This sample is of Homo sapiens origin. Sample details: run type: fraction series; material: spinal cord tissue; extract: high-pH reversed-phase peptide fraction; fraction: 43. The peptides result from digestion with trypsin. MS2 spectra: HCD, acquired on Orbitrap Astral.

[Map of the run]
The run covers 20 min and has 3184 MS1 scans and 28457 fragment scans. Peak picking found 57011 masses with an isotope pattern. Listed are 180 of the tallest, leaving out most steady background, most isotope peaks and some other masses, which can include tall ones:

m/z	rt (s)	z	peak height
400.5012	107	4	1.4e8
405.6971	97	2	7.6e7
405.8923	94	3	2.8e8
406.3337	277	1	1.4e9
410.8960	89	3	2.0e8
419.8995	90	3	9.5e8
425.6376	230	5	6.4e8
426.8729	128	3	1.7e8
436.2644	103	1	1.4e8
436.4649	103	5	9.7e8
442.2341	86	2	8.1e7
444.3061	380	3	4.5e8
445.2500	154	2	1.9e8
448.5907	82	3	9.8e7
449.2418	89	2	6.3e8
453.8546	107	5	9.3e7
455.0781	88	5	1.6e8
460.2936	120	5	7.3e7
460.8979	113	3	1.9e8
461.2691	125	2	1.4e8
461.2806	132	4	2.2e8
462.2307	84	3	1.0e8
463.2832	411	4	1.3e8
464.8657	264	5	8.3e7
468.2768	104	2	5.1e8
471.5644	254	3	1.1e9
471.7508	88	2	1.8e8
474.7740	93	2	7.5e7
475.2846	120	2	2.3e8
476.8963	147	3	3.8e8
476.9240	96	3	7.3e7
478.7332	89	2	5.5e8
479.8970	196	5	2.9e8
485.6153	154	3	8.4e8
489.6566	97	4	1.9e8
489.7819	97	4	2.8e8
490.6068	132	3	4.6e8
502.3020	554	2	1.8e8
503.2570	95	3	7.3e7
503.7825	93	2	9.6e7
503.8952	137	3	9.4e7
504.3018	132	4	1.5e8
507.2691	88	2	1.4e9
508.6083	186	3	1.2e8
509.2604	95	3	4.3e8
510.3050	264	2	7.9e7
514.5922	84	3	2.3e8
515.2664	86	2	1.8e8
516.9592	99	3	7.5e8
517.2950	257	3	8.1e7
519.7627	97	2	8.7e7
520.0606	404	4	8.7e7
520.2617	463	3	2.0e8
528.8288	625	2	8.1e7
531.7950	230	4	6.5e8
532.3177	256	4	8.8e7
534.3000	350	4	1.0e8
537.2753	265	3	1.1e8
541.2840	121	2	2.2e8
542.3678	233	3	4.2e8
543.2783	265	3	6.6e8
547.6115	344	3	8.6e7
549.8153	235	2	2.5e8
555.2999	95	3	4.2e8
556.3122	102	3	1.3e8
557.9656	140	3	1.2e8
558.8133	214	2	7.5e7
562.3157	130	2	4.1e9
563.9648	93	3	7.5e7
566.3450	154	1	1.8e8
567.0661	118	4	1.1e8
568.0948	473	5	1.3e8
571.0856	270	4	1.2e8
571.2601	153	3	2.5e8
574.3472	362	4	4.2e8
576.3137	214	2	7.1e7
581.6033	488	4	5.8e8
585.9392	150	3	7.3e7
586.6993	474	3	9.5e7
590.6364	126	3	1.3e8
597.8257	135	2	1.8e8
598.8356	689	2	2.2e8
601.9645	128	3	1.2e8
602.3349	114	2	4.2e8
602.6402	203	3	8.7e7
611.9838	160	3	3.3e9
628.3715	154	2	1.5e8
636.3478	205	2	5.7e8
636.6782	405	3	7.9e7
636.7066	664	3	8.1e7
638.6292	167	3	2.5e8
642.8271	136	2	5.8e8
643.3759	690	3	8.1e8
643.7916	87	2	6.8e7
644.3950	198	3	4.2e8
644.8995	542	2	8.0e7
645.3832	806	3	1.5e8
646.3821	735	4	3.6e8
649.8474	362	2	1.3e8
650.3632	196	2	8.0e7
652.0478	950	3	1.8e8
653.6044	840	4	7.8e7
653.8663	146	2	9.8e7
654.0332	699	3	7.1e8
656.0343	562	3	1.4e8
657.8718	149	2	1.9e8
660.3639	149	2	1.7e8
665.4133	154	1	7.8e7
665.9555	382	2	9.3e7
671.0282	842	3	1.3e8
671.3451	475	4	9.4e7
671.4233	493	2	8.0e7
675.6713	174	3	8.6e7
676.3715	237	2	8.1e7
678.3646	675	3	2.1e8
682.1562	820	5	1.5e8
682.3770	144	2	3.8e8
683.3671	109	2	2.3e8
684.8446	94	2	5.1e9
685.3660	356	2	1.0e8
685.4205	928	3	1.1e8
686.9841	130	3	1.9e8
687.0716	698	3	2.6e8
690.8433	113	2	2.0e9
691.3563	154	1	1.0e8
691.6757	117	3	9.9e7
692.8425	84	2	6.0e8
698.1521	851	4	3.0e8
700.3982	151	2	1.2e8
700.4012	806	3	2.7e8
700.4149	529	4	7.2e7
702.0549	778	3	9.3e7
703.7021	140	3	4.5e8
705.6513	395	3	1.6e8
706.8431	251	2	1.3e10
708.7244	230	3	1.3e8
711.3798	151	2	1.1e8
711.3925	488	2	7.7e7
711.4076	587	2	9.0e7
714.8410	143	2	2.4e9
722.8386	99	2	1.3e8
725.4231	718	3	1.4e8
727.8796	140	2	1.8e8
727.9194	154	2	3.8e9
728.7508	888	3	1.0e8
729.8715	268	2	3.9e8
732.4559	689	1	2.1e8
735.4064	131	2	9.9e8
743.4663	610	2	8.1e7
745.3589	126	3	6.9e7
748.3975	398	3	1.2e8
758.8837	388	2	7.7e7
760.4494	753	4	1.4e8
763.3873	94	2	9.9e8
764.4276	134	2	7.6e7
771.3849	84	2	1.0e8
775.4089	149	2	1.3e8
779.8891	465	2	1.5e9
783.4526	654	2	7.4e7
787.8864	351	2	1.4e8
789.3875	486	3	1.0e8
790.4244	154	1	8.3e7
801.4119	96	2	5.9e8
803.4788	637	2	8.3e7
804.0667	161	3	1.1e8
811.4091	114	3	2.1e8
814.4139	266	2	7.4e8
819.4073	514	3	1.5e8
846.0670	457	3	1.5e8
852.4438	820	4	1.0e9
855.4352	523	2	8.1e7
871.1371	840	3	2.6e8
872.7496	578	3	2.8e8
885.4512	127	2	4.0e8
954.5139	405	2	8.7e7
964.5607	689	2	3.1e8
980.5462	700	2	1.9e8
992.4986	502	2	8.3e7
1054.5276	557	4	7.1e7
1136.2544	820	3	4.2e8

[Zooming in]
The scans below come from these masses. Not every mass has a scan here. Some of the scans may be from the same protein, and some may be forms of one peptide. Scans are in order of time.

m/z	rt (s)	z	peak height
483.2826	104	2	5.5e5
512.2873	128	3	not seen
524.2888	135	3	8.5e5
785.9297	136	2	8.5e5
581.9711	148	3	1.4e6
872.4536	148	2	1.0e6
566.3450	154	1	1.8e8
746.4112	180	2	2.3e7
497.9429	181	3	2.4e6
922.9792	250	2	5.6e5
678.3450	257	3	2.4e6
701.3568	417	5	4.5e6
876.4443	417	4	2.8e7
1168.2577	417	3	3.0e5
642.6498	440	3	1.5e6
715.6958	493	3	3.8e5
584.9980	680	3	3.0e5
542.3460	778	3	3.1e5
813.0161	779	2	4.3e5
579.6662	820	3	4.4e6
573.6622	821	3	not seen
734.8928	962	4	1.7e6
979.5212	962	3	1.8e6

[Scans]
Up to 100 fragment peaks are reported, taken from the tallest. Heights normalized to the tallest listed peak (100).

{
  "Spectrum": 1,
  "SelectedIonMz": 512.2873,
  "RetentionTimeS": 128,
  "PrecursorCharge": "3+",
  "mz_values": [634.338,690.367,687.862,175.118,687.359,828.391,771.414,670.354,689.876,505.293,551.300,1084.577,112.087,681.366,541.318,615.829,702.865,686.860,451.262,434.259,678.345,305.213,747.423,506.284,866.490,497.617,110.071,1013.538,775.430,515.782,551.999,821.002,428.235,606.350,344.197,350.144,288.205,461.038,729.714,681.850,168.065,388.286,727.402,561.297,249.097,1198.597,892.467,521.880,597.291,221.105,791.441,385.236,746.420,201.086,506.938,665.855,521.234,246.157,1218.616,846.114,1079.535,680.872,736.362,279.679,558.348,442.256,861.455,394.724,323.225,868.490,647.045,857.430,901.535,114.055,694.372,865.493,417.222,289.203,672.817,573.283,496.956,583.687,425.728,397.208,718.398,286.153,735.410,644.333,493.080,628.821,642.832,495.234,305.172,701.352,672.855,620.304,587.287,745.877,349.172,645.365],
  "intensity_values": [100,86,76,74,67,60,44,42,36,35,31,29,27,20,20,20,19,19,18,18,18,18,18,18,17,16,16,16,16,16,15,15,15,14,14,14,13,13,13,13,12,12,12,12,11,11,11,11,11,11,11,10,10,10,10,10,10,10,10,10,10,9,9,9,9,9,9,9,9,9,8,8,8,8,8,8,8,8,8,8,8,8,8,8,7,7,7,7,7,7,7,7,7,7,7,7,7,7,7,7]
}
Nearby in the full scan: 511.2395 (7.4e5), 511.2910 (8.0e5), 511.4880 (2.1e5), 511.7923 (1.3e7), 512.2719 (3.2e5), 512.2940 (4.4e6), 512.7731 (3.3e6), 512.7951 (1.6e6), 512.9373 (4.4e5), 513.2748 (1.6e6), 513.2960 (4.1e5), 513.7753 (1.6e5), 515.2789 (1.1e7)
Assignment: (+304.21)-EAELTEINRR
Confidence in the match: secure
Peak assignments: 634.34: b3+; 175.12: y1+; 771.41: y6-NH3+; 670.35: y5-NH3+; 505.29: b2+; 551.30: y9++; 1084.58: y9-NH3+; 112.09: Imm-R-NH3; 541.32: y4-NH3+; 451.26: y7++; 434.26: b1+; 305.21: intact tag; 747.42: b4+; 506.28: precursor-H2O+++; 1013.54: y8-NH3+; 515.78: y8++; 428.24: y3-NH3+; 606.35: a3+; 344.20: y5++; 680.87: b9++; 279.68: y4++; 558.35: y4+; 442.26: y7-H2O++; 394.72: y6++; 901.54: y7+

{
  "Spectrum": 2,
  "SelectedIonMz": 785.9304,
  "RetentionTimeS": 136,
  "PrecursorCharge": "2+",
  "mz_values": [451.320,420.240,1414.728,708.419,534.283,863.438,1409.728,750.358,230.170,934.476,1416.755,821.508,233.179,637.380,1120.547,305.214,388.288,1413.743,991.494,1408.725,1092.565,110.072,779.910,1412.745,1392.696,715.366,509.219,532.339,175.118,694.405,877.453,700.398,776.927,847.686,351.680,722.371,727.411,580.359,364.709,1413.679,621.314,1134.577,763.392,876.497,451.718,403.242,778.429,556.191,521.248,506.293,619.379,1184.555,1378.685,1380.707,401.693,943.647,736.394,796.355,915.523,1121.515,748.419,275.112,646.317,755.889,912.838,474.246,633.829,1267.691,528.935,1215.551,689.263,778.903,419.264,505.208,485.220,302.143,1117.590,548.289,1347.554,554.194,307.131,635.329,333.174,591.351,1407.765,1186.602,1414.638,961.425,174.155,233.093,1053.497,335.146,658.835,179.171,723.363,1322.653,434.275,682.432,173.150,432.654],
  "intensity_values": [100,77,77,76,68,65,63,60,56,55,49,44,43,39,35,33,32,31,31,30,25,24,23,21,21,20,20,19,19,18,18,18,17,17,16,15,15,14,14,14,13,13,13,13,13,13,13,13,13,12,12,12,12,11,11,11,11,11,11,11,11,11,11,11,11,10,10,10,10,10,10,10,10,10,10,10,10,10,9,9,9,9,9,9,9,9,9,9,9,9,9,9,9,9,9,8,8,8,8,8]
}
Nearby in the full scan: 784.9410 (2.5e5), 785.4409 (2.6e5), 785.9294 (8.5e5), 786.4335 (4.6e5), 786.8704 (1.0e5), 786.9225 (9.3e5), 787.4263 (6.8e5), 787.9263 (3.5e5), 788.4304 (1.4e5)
Assignment: (+304.21)-DNSEIAGEK(+304.21)
Confidence in the match: secure
Peak assignments: 451.32: y1+; 420.24: b1+; 708.42: y4+; 534.28: b2+; 863.44: b5+; 750.36: b4+; 934.48: b6+; 821.51: y5+; 637.38: y3+; 1120.55: b8+; 305.21: intact tag; 991.49: b7+; 776.93: precursor-H2O++; 580.36: y2+; 621.31: b3+; 1134.58: y8-NH3+; 506.29: a2+; 619.38: y3-H2O+

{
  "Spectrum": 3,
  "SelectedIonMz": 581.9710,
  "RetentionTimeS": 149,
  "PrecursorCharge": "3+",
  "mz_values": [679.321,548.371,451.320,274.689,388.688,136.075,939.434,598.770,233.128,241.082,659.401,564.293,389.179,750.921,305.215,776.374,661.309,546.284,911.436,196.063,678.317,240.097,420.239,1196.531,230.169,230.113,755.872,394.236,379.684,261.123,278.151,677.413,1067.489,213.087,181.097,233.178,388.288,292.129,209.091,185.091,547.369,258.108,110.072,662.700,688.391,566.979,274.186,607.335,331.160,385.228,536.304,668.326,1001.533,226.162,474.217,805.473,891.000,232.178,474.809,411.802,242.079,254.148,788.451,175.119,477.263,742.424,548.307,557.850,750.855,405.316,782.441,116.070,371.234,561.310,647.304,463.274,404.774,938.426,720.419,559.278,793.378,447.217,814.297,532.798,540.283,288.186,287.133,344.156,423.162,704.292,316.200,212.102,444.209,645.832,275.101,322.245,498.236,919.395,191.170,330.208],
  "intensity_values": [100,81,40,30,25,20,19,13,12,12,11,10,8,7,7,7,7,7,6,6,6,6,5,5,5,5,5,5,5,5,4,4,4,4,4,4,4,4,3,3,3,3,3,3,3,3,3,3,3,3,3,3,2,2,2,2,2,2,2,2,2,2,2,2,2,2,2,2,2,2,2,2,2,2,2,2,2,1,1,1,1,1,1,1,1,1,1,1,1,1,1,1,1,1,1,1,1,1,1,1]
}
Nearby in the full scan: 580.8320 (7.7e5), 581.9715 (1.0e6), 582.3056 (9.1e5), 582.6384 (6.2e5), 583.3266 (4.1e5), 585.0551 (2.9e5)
Assignment: (+304.21)-DGSDPYQEPK(+304.21)
Confidence in the match: secure
Peak assignments: 679.32: b4+; 548.37: y2+; 451.32: y1+; 274.69: y2++; 136.08: Imm-Y; 939.43: b6+; 233.13: internal-PY-CO; 659.40: y3-H2O+; 564.29: b3+; 389.18: internal-PYQ; 305.22: intact tag; 776.37: b5+; 661.31: b4-H2O+; 546.28: b3-H2O+; 911.44: a6+; 240.10: internal-QE-H2O; 420.24: b1+; 1196.53: b8+; 230.11: internal-QE-CO; 394.24: y4-H2O++; 261.12: internal-PY; 677.41: y3+; 1067.49: b7+; 213.09: internal-DP; 292.13: internal-YQ; 185.09: internal-DP-CO; 258.11: internal-QE; 536.30: a3+; 226.16: y1++; 805.47: y4+; 788.45: y4-NH3+; 477.26: b2+; 330.21: y3-H2O++

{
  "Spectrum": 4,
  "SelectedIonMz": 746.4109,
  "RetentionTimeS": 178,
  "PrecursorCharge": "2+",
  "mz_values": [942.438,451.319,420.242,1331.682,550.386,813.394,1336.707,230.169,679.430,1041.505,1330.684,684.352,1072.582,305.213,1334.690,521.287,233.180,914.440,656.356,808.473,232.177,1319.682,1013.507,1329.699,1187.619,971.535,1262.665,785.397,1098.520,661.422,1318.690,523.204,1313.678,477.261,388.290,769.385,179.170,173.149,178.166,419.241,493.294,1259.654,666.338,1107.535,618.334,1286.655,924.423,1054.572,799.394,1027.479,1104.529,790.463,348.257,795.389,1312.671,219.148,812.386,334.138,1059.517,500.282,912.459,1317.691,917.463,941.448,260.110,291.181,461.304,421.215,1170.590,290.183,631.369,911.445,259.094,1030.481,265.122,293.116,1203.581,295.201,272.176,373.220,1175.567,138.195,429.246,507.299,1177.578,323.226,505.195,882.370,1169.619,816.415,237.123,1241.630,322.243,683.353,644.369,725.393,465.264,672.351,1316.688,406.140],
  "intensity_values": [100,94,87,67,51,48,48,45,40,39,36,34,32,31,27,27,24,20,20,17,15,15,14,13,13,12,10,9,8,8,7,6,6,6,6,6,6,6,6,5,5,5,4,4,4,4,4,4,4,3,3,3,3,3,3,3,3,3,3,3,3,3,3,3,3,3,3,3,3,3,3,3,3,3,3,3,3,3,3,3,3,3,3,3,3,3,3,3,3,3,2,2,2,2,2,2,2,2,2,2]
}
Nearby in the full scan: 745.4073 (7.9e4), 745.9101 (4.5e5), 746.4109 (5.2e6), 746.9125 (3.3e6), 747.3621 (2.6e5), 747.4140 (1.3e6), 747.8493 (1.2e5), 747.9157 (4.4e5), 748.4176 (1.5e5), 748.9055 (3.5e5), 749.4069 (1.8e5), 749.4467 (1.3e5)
Assignment: (+304.21)-DTYEEVK(+304.21)
Confidence in the match: secure
Peak assignments: 942.44: b5+; 451.32: y1+; 420.24: b1+; 550.39: y2+; 813.39: b4+; 679.43: y3+; 1041.51: b6+; 684.35: b3+; 1072.58: y6+; 305.21: intact tag; 521.29: b2+; 914.44: a5+; 656.36: a3+; 808.47: y4+; 1013.51: a6+; 971.54: y5+; 785.40: a4+; 661.42: y3-H2O+; 523.20: internal-TYEE; 477.26: y5-H2O++; 493.29: a2+; 666.34: b3-H2O+; 924.42: b5-H2O+; 1054.57: y6-H2O+; 790.46: y4-H2O+; 795.39: b4-H2O+; 259.09: internal-EE

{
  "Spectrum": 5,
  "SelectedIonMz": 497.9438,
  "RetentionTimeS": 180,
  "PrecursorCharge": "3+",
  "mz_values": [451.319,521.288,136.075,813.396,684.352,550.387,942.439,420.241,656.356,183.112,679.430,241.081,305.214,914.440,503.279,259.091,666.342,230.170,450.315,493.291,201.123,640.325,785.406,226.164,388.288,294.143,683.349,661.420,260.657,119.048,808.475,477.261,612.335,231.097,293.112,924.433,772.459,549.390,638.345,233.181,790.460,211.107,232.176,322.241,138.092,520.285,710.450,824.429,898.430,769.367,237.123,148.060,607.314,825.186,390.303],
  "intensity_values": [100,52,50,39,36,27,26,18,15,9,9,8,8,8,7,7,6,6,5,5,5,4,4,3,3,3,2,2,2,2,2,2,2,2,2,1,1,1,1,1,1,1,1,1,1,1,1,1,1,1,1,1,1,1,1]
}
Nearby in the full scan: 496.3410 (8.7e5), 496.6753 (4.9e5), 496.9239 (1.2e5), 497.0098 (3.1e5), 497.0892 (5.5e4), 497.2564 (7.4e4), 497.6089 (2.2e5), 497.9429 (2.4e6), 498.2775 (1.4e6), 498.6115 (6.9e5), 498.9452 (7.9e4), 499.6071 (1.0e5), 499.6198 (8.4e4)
The same neutral mass as scan 4, at another charge and at about the same time. Shared peaks include scan 4's b2+, b3+, b4+, b5+, y1+, y2+, y3+ and y4+.
Assignment: (+304.21)-DTYEEVK(+304.21)
Confidence in the match: secure
Peak assignments: 451.32: y1+; 521.29: b2+; 136.08: Imm-Y; 813.40: b4+; 684.35: b3+; 550.39: y2+; 942.44: b5+; 420.24: b1+; 656.36: a3+; 679.43: y3+; 241.08: internal-EE-H2O; 305.21: intact tag; 914.44: a5+; 503.28: b2-H2O+; 259.09: internal-EE; 666.34: b3-H2O+; 493.29: a2+; 226.16: y1++; 661.42: y3-H2O+; 808.48: y4+; 477.26: y5-H2O++; 231.10: internal-EE-CO; 293.11: internal-YE; 924.43: b5-H2O+; 790.46: y4-H2O+

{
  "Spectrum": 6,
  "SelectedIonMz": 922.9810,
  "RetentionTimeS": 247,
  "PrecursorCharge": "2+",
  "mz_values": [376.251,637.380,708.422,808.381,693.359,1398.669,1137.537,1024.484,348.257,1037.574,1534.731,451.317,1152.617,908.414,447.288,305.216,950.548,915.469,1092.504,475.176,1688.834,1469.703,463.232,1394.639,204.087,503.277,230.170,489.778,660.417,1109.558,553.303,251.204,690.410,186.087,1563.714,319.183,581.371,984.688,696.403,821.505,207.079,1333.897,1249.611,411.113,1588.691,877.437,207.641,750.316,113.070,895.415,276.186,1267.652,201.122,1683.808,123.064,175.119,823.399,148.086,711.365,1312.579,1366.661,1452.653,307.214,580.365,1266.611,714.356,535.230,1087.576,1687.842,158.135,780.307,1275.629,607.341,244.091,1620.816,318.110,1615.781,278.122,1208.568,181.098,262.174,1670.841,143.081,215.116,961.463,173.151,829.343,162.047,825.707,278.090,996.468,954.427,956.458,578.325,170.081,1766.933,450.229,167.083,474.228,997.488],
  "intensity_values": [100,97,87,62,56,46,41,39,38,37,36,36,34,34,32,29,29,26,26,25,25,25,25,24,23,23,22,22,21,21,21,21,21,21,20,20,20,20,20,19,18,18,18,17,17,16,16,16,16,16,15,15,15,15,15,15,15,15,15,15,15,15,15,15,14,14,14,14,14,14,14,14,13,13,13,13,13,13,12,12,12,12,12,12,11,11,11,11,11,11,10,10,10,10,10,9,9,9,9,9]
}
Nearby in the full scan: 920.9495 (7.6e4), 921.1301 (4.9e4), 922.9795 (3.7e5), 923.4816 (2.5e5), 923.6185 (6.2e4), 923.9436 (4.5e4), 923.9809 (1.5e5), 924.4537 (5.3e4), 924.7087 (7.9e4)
Relative to scan 2, this peptide measures about 274.10 Da heavier. Recurring here: scan 2's y1+, y2+, y3+, y4+ and y5+. Moved by the same mass: scan 2's b2+ to 808.38 (b5+ here), b3+ to 895.42 (b6+ here), b5+ to 1137.54 (b8+ here), b6+ to 1208.57 (b9+ here), b8+ to 1394.64 (b11+ here).
Assignment: (+304.21)-AAMDN(+0.98)SEIAGEK(+304.21)
Confidence in the match: secure
Peak assignments: 376.25: b1+; 637.38: y3+; 708.42: y4+; 808.38: b5+; 693.36: b4+; 1398.67: y10+; 1137.54: b8+; 348.26: a1+; 1037.57: y7+; 451.32: y1+; 1152.62: y8+; 447.29: b2+; 305.22: intact tag; 950.55: y6+; 1469.70: y11+; 1394.64: b11+; 690.41: y4-H2O+; 821.51: y5+; 1249.61: y9-H2O+; 895.42: b6+; 1267.65: y9+; 580.37: y2+; 318.11: internal-AMD; 1208.57: b9+; 578.33: b3+

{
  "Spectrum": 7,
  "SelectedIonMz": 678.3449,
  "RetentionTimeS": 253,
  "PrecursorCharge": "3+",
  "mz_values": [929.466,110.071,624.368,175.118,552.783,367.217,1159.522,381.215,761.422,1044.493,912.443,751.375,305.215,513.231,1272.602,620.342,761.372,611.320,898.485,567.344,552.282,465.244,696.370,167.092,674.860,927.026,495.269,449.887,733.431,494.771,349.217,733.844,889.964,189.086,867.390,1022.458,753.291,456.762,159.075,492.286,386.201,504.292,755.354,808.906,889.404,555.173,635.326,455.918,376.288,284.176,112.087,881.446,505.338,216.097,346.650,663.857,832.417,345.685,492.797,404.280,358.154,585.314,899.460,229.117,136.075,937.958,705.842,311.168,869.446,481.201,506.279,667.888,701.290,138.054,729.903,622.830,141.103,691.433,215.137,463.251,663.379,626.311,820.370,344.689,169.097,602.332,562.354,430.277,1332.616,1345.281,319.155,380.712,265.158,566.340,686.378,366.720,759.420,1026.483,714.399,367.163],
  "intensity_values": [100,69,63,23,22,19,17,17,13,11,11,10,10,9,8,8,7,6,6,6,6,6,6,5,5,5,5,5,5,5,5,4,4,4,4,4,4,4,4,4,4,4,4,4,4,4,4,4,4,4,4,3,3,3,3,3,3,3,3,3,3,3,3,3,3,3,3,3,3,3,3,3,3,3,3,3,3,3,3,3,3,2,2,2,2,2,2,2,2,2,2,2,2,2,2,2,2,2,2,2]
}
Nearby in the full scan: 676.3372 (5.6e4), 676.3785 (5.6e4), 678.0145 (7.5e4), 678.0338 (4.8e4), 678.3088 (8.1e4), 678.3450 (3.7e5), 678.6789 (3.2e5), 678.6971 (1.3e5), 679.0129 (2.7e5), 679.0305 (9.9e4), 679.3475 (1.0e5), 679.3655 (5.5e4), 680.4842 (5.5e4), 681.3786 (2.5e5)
Assignment: (+304.21)-VYGHLDDPASQEIER
Confidence in the match: secure
Peak assignments: 929.47: y8+; 110.07: Imm-H; 624.37: b3+; 175.12: y1+; 552.78: b7++; 1159.52: y10+; 381.22: b4++; 761.42: b4+; 1044.49: y9+; 912.44: y8-NH3+; 305.22: intact tag; 513.23: internal-PASQE; 1272.60: y11+; 761.37: y6+; 567.34: b2+; 495.27: b6++; 733.43: a4+; 733.84: y13++; 159.08: internal-AS; 808.91: b12++; 376.29: a1+; 112.09: Imm-R-NH3; 216.10: internal-SQ; 832.42: y7+; 404.28: b1+; 229.12: internal-LD; 136.08: Imm-Y; 481.20: internal-HLDD; 141.10: internal-PA-CO; 626.31: internal-PASQEI; 169.10: internal-PA; 1026.48: y9-H2O+

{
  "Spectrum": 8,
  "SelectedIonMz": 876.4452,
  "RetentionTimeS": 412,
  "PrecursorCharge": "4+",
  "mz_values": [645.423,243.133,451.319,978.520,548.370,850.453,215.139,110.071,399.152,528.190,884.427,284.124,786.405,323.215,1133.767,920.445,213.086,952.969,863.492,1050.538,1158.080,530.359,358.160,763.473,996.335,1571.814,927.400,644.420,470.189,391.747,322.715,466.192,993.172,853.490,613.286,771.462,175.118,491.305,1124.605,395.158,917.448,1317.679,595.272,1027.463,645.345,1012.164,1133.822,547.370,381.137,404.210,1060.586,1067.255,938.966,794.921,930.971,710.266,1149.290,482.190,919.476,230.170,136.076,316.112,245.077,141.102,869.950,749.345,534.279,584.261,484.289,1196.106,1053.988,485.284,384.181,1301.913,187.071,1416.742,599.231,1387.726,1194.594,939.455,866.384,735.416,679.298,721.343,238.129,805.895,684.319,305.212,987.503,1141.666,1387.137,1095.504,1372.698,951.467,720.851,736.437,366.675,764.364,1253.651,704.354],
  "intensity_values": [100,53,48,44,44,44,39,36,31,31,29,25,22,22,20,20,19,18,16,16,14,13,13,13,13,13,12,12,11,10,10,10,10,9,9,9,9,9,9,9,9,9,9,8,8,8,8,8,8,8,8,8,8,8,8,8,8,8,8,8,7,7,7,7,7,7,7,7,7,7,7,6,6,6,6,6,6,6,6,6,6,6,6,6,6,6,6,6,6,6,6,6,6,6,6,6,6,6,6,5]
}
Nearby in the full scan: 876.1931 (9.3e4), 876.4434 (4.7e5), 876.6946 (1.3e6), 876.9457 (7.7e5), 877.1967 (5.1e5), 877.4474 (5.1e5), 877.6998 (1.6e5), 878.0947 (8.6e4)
Assignment: LEAPDADELPK(+304.21)GEFDPGQDTYQHPPK(+304.21)
Confidence in the match: probable
Peak assignments: 645.42: y3+; 243.13: b2+; 451.32: y1+; 978.52: internal-PK(+304.21)GEFD; 548.37: y2+; 850.45: y17+++; 215.14: a2+; 110.07: Imm-H; 399.15: internal-PDAD; 528.19: internal-PDADE; 284.12: internal-APD; 786.41: y11++; 323.22: y3++; 863.49: internal-PK(+304.21)GEF; 530.36: y2-H2O+; 358.16: internal-DEL; 1571.81: y11+; 391.75: y4++; 993.17: y21+++; 917.45: y13++; 645.35: y8++; 136.08: Imm-Y; 316.11: internal-ADE; 1387.73: y19-NH3++; 305.21: intact tag

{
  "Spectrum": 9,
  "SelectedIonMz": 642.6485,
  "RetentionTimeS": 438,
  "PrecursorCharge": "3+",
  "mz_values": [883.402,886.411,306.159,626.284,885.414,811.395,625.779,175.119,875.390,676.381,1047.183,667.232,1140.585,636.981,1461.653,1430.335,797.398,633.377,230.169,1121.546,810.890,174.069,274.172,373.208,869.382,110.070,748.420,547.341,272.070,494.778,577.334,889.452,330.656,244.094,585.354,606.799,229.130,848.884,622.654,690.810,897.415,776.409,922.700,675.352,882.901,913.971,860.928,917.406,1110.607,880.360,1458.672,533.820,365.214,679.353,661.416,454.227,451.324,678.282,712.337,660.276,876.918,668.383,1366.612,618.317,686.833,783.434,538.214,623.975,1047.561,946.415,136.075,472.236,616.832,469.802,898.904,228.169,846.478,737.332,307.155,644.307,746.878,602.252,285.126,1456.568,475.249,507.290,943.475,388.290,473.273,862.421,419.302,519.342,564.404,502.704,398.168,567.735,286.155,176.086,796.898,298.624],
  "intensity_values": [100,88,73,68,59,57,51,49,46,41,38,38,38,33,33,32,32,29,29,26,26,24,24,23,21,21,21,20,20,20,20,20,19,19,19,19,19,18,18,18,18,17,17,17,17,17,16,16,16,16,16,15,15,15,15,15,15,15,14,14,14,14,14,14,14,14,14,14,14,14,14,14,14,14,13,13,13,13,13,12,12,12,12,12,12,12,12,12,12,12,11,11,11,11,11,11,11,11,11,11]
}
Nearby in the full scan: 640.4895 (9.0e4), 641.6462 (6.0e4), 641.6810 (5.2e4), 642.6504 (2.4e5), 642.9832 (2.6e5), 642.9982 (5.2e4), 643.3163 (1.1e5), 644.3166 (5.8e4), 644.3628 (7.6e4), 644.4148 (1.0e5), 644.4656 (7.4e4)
Assignment: (+304.21)-IEEVRDAMENEMR
Confidence in the match: probable
Peak assignments: 306.16: y2+; 626.28: y10++ 13C; 625.78: y10++; 175.12: y1+; 676.38: b3+; 636.98: precursor-NH3+++; 810.89: b11++; 547.34: b2+; 880.36: y7+; 678.28: y5+; 660.28: y5-H2O+; 519.34: a2+; 567.74: y9-NH3++

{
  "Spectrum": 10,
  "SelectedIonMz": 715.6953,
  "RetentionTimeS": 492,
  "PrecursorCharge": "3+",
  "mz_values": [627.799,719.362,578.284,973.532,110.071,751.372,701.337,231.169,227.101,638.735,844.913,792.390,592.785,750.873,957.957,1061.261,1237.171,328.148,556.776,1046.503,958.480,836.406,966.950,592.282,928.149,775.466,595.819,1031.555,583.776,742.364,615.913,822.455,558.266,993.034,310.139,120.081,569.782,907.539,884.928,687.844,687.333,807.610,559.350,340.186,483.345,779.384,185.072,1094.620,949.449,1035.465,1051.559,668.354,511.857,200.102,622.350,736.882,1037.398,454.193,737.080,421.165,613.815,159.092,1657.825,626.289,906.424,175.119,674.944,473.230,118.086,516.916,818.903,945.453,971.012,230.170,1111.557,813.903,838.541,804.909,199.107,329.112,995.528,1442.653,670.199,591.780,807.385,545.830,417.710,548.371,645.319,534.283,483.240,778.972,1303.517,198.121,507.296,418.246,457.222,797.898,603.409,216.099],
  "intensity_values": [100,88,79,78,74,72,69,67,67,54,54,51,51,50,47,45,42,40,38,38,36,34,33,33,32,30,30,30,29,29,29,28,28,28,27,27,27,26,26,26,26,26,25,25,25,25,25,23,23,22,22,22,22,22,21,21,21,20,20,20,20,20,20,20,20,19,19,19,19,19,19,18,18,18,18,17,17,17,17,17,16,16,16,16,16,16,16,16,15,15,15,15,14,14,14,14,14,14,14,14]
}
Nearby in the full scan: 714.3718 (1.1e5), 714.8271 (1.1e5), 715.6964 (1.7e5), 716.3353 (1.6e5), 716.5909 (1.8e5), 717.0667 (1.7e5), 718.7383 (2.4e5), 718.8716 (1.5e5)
Assignment: (+304.21)-NDANPETHAFVTSPEIV
Confidence in the match: secure
Peak assignments: 627.80: b9++; 719.36: b4+; 110.07: Imm-H; 751.37: b11++ 13C; 701.34: b10++; 231.17: y2+; 844.91: b13++; 792.39: b12-H2O++; 750.87: b11++; 957.96: b15++; 328.15: internal-PET; 1046.50: b7+; 836.41: b13-NH3++; 592.28: b8++; 583.78: b8-NH3++; 742.36: b11-NH3++; 310.14: internal-PET-H2O; 120.08: Imm-F; 884.93: b14-NH3++; 340.19: internal-PEI; 949.45: b15-NH3++; 118.09: y1+; 945.45: b6+; 534.28: b2+; 797.90: y15-NH3++

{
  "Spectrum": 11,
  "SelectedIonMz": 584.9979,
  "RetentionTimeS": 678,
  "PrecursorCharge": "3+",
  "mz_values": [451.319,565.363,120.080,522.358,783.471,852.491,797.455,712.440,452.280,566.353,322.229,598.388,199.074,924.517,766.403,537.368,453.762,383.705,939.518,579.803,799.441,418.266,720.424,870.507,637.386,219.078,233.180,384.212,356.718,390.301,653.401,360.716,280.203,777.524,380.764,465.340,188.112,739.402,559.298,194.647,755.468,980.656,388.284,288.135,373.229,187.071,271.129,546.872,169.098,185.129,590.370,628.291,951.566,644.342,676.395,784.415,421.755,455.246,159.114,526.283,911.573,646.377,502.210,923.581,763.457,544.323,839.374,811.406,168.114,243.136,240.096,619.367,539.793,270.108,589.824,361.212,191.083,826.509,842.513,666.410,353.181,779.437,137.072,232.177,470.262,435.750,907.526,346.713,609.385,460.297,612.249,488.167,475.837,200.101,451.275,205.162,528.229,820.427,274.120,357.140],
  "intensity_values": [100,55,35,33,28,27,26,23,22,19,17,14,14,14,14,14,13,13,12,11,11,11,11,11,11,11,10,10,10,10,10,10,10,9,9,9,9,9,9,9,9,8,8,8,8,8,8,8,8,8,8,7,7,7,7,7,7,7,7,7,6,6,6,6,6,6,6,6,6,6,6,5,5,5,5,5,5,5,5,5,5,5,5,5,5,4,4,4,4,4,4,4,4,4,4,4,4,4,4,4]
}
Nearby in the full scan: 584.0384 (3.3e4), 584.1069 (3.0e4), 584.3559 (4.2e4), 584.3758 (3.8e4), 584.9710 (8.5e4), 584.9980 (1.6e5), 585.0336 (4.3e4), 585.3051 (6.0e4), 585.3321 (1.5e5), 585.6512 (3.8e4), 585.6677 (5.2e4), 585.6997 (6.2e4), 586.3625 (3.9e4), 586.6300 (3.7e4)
Assignment: (+304.21)-FLFASVM(+15.99)ADK(+304.21)
Confidence in the match: secure
Peak assignments: 451.32: y1+; 565.36: b2+; 120.08: Imm-F; 783.47: b4+; 852.49: b5-H2O+; 712.44: b3+; 452.28: b1+; 566.35: y2+; 766.40: y4-H2O+; 537.37: a2+; 383.71: y4-H2O++; 720.42: y4-CH4SO+; 870.51: b5+; 637.39: y3+; 951.57: b6-H2O+; 784.42: y4+; 619.37: y3-H2O+; 842.51: a5+

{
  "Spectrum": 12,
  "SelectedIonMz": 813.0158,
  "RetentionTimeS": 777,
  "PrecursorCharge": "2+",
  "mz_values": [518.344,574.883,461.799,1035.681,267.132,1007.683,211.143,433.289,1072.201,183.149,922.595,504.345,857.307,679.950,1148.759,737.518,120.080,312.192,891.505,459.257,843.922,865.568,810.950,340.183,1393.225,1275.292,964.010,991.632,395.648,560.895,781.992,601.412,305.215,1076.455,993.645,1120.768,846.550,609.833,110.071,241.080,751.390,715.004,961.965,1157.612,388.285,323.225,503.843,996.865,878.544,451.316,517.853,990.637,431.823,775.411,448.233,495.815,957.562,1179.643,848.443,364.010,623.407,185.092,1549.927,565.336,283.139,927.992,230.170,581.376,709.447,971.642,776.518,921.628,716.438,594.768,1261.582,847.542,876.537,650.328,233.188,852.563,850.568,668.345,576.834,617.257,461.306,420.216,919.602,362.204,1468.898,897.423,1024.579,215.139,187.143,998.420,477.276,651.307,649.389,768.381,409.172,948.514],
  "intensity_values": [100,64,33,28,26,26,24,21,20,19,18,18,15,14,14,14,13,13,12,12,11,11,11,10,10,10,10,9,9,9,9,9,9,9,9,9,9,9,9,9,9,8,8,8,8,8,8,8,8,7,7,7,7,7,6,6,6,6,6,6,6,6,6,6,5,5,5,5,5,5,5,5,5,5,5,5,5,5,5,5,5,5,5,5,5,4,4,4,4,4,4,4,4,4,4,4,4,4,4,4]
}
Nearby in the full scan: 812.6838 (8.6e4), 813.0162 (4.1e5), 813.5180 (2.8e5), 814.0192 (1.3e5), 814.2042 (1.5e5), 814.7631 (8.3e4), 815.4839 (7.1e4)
Assignment: (+304.21)-K(+304.21)QGLLPLTF
Confidence in the match: secure
Peak assignments: 518.34: b4++; 574.88: b5++; 1035.68: b4+; 267.13: y2+; 1007.68: a4+; 922.60: b3+; 679.95: b7++; 1148.76: b5+; 737.52: b1+; 120.08: Imm-F; 312.19: internal-PLT; 459.26: y4-H2O+; 865.57: b2+; 305.22: intact tag; 1120.77: a5+; 623.41: b6++; 362.20: y3-H2O+; 477.28: y4+

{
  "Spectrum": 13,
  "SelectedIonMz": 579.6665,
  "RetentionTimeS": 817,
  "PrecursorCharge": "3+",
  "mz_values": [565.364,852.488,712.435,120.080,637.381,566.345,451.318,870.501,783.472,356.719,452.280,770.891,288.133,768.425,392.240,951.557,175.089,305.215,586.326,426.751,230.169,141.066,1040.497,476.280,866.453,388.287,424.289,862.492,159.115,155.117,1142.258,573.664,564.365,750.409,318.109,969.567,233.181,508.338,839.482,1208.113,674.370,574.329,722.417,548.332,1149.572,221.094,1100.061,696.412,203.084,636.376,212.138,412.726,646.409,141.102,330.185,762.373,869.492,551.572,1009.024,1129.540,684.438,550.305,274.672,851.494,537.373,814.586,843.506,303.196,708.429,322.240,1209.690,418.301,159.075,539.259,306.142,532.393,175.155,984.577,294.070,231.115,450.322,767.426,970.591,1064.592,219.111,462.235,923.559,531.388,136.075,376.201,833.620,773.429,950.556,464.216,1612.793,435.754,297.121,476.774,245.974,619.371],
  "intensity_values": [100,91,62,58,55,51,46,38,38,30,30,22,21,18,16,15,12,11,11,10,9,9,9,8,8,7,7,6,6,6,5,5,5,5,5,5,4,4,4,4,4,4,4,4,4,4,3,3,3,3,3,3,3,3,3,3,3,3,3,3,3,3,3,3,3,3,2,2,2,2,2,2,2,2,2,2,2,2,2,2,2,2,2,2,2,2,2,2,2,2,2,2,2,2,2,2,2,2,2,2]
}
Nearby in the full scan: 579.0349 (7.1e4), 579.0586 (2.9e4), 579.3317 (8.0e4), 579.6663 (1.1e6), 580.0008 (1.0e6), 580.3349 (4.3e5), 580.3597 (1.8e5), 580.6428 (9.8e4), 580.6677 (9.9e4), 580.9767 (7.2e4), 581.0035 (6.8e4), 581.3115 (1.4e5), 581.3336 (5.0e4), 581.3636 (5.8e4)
Against scan 11, the neutral mass is about 15.99 Da lighter. The peaks in common include that scan's b1+, b2+, b3+, b4+, b5+, y1+, y2+ and y3+. Moved by the same mass: that scan's y4+ to 768.43.
Assignment: (+304.21)-FLFASVMADK(+304.21)
Confidence in the match: secure
Peak assignments: 565.36: b2+; 852.49: b5-H2O+; 712.44: b3+; 120.08: Imm-F; 637.38: y3+; 566.35: y2+; 451.32: y1+; 870.50: b5+; 783.47: b4+; 452.28: b1+; 288.13: internal-FAS-H2O; 768.43: y4+; 951.56: b6-H2O+; 175.09: internal-MA-CO; 305.22: intact tag; 141.07: internal-AS-H2O; 424.29: a1+; 573.66: precursor-H2O+++; 750.41: y4-H2O+; 318.11: internal-MAD; 969.57: b6+; 548.33: y2-H2O+; 203.08: internal-MA; 684.44: a3+; 274.67: y2-H2O++; 537.37: a2+; 159.08: internal-AS; 306.14: internal-FAS; 231.12: internal-VM; 219.11: internal-FA; 376.20: y4-NH3++; 619.37: y3-H2O+

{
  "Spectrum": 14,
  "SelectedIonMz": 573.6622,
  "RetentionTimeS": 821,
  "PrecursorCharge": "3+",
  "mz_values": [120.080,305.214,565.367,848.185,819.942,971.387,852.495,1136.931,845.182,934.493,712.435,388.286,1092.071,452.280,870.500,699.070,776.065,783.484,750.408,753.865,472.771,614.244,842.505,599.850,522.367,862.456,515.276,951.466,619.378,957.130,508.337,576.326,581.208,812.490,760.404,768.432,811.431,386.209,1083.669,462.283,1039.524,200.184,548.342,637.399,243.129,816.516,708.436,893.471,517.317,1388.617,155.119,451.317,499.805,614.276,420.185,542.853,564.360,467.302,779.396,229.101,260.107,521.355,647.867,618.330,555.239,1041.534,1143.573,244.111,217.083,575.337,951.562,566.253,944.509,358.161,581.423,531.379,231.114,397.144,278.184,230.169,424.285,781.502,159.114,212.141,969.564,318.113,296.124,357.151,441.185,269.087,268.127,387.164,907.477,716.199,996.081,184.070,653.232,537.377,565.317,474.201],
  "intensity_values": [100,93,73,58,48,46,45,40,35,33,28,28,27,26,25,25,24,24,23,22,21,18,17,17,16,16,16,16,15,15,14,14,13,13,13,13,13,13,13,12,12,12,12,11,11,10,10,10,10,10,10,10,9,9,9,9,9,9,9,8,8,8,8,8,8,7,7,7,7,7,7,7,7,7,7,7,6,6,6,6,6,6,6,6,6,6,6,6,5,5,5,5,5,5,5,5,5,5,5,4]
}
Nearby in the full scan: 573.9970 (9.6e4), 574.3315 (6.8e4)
Relative to scan 13, the neutral mass is about 18.01 Da lighter. The peaks in common include that scan's b1+, b2+, b3+, b4+, b5+, b6+ and y1+. Moved by the same mass: that scan's y2+ to 548.34, y3+ to 619.38, y4+ to 750.41.
Assignment: (+304.21)-FLFASVMAD(-18.01)K(+304.21)
Confidence in the match: probable
Peak assignments: 120.08: Imm-F; 305.21: intact tag; 565.37: b2+; 852.50: b5-H2O+; 712.44: b3+; 452.28: b1+; 870.50: b5+; 783.48: b4+; 750.41: y4+; 842.51: a5+; 619.38: y3+; 548.34: y2+; 451.32: y1+; 951.56: b6-H2O+; 424.29: a1+; 969.56: b6+; 537.38: a2+

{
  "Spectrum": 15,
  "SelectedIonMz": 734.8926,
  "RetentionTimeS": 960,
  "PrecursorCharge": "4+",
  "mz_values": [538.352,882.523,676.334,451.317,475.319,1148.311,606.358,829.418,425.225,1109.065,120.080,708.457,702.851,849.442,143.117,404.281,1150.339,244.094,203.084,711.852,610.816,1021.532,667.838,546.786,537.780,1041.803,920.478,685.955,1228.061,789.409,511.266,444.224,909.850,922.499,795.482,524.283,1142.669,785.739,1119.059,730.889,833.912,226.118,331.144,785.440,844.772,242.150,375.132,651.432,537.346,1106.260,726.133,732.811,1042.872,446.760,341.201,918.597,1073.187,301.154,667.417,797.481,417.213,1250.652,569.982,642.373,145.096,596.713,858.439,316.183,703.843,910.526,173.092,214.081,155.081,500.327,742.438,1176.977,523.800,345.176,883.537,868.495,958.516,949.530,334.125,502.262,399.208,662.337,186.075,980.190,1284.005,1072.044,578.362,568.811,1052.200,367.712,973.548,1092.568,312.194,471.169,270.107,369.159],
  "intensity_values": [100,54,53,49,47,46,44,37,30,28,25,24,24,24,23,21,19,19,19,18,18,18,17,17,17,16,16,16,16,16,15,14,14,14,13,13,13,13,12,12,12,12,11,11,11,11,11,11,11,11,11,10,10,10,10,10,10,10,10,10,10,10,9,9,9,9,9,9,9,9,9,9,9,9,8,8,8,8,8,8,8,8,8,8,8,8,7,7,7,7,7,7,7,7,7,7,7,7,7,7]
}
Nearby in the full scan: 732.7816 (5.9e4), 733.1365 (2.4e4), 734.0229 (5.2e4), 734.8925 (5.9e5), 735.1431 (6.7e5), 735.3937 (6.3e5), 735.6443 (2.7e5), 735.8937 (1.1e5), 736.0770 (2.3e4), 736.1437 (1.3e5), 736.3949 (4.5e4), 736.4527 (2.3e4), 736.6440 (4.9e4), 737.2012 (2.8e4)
Assignment: (+304.21)-VAMQDATAQMAMLQFISSGLSK(+304.21)
Confidence in the match: secure
Peak assignments: 538.35: y2+; 882.52: y6+; 451.32: y1+; 475.32: b2+; 606.36: b3+; 120.08: Imm-F; 708.46: y4+; 849.44: b5+; 404.28: b1+; 1021.53: b7+; 920.48: b6+; 444.22: internal-AMLQ; 795.48: y5+; 1142.67: y8+; 331.14: internal-AMQ; 375.13: internal-MQD; 651.43: y3+; 345.18: internal-ISSG; 958.52: y15++; 334.13: internal-MAM; 578.36: a3+; 1092.57: b8+

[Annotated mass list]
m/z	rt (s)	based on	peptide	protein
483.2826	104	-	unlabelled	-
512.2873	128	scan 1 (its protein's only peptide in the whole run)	(+304.21)-EAELTEINRR	PLCB3 (rests on one peptide)
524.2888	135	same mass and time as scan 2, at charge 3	(+304.21)-DNSEIAGEK(+304.21)	IMMT
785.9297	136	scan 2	(+304.21)-DNSEIAGEK(+304.21)	IMMT
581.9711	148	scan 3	(+304.21)-DGSDPYQEPK(+304.21)	PCYT2
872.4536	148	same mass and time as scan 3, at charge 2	(+304.21)-DGSDPYQEPK(+304.21)	PCYT2
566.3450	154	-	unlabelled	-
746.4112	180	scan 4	(+304.21)-DTYEEVK(+304.21)	PCYT2
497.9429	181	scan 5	(+304.21)-DTYEEVK(+304.21)	PCYT2
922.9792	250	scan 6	(+304.21)-AAMDN(+0.98)SEIAGEK(+304.21)	IMMT
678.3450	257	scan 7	(+304.21)-VYGHLDDPASQEIER	ACO2
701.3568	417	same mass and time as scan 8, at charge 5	LEAPDADELPK(+304.21)GEFDPGQDTYQHPPK(+304.21)	ACO2
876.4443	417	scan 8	LEAPDADELPK(+304.21)GEFDPGQDTYQHPPK(+304.21)	ACO2
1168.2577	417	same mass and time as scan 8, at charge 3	LEAPDADELPK(+304.21)GEFDPGQDTYQHPPK(+304.21)	ACO2
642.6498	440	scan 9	(+304.21)-IEEVRDAMENEMR	IMMT
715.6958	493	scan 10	(+304.21)-NDANPETHAFVTSPEIV	ACO2
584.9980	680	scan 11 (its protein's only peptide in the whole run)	(+304.21)-FLFASVM(+15.99)ADK(+304.21)	SORT1 (rests on one peptide)
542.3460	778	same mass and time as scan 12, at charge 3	(+304.21)-K(+304.21)QGLLPLTF	ACO2
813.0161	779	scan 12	(+304.21)-K(+304.21)QGLLPLTF	ACO2
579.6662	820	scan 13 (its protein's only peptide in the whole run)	(+304.21)-FLFASVMADK(+304.21)	SORT1 (rests on one peptide)
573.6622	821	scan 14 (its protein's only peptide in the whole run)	(+304.21)-FLFASVMAD(-18.01)K(+304.21)	SORT1 (rests on one peptide)
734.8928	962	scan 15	(+304.21)-VAMQDATAQMAMLQFISSGLSK(+304.21)	ACO2
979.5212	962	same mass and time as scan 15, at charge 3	(+304.21)-VAMQDATAQMAMLQFISSGLSK(+304.21)	ACO2

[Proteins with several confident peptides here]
- Scans 2, 6 and 9: 3 peptides of MICOS complex subunit MIC60 (IMMT, Q16891). These scans cover residues 258-269 and 468-480 of its 758 residues.
- Scans 3, 4 and 5: 2 peptides of Ethanolamine-phosphate cytidylyltransferase (PCYT2, Q99447). These scans cover residues 124-130 and 317-326 of its 389 residues.
- Scans 7, 8, 10, 12 and 15: 5 peptides of Aconitate hydratase, mitochondrial (ACO2, Q99798). These scans cover residues 70-84, 96-117, 480-496, 524-549 and 701-709 of its 780 residues.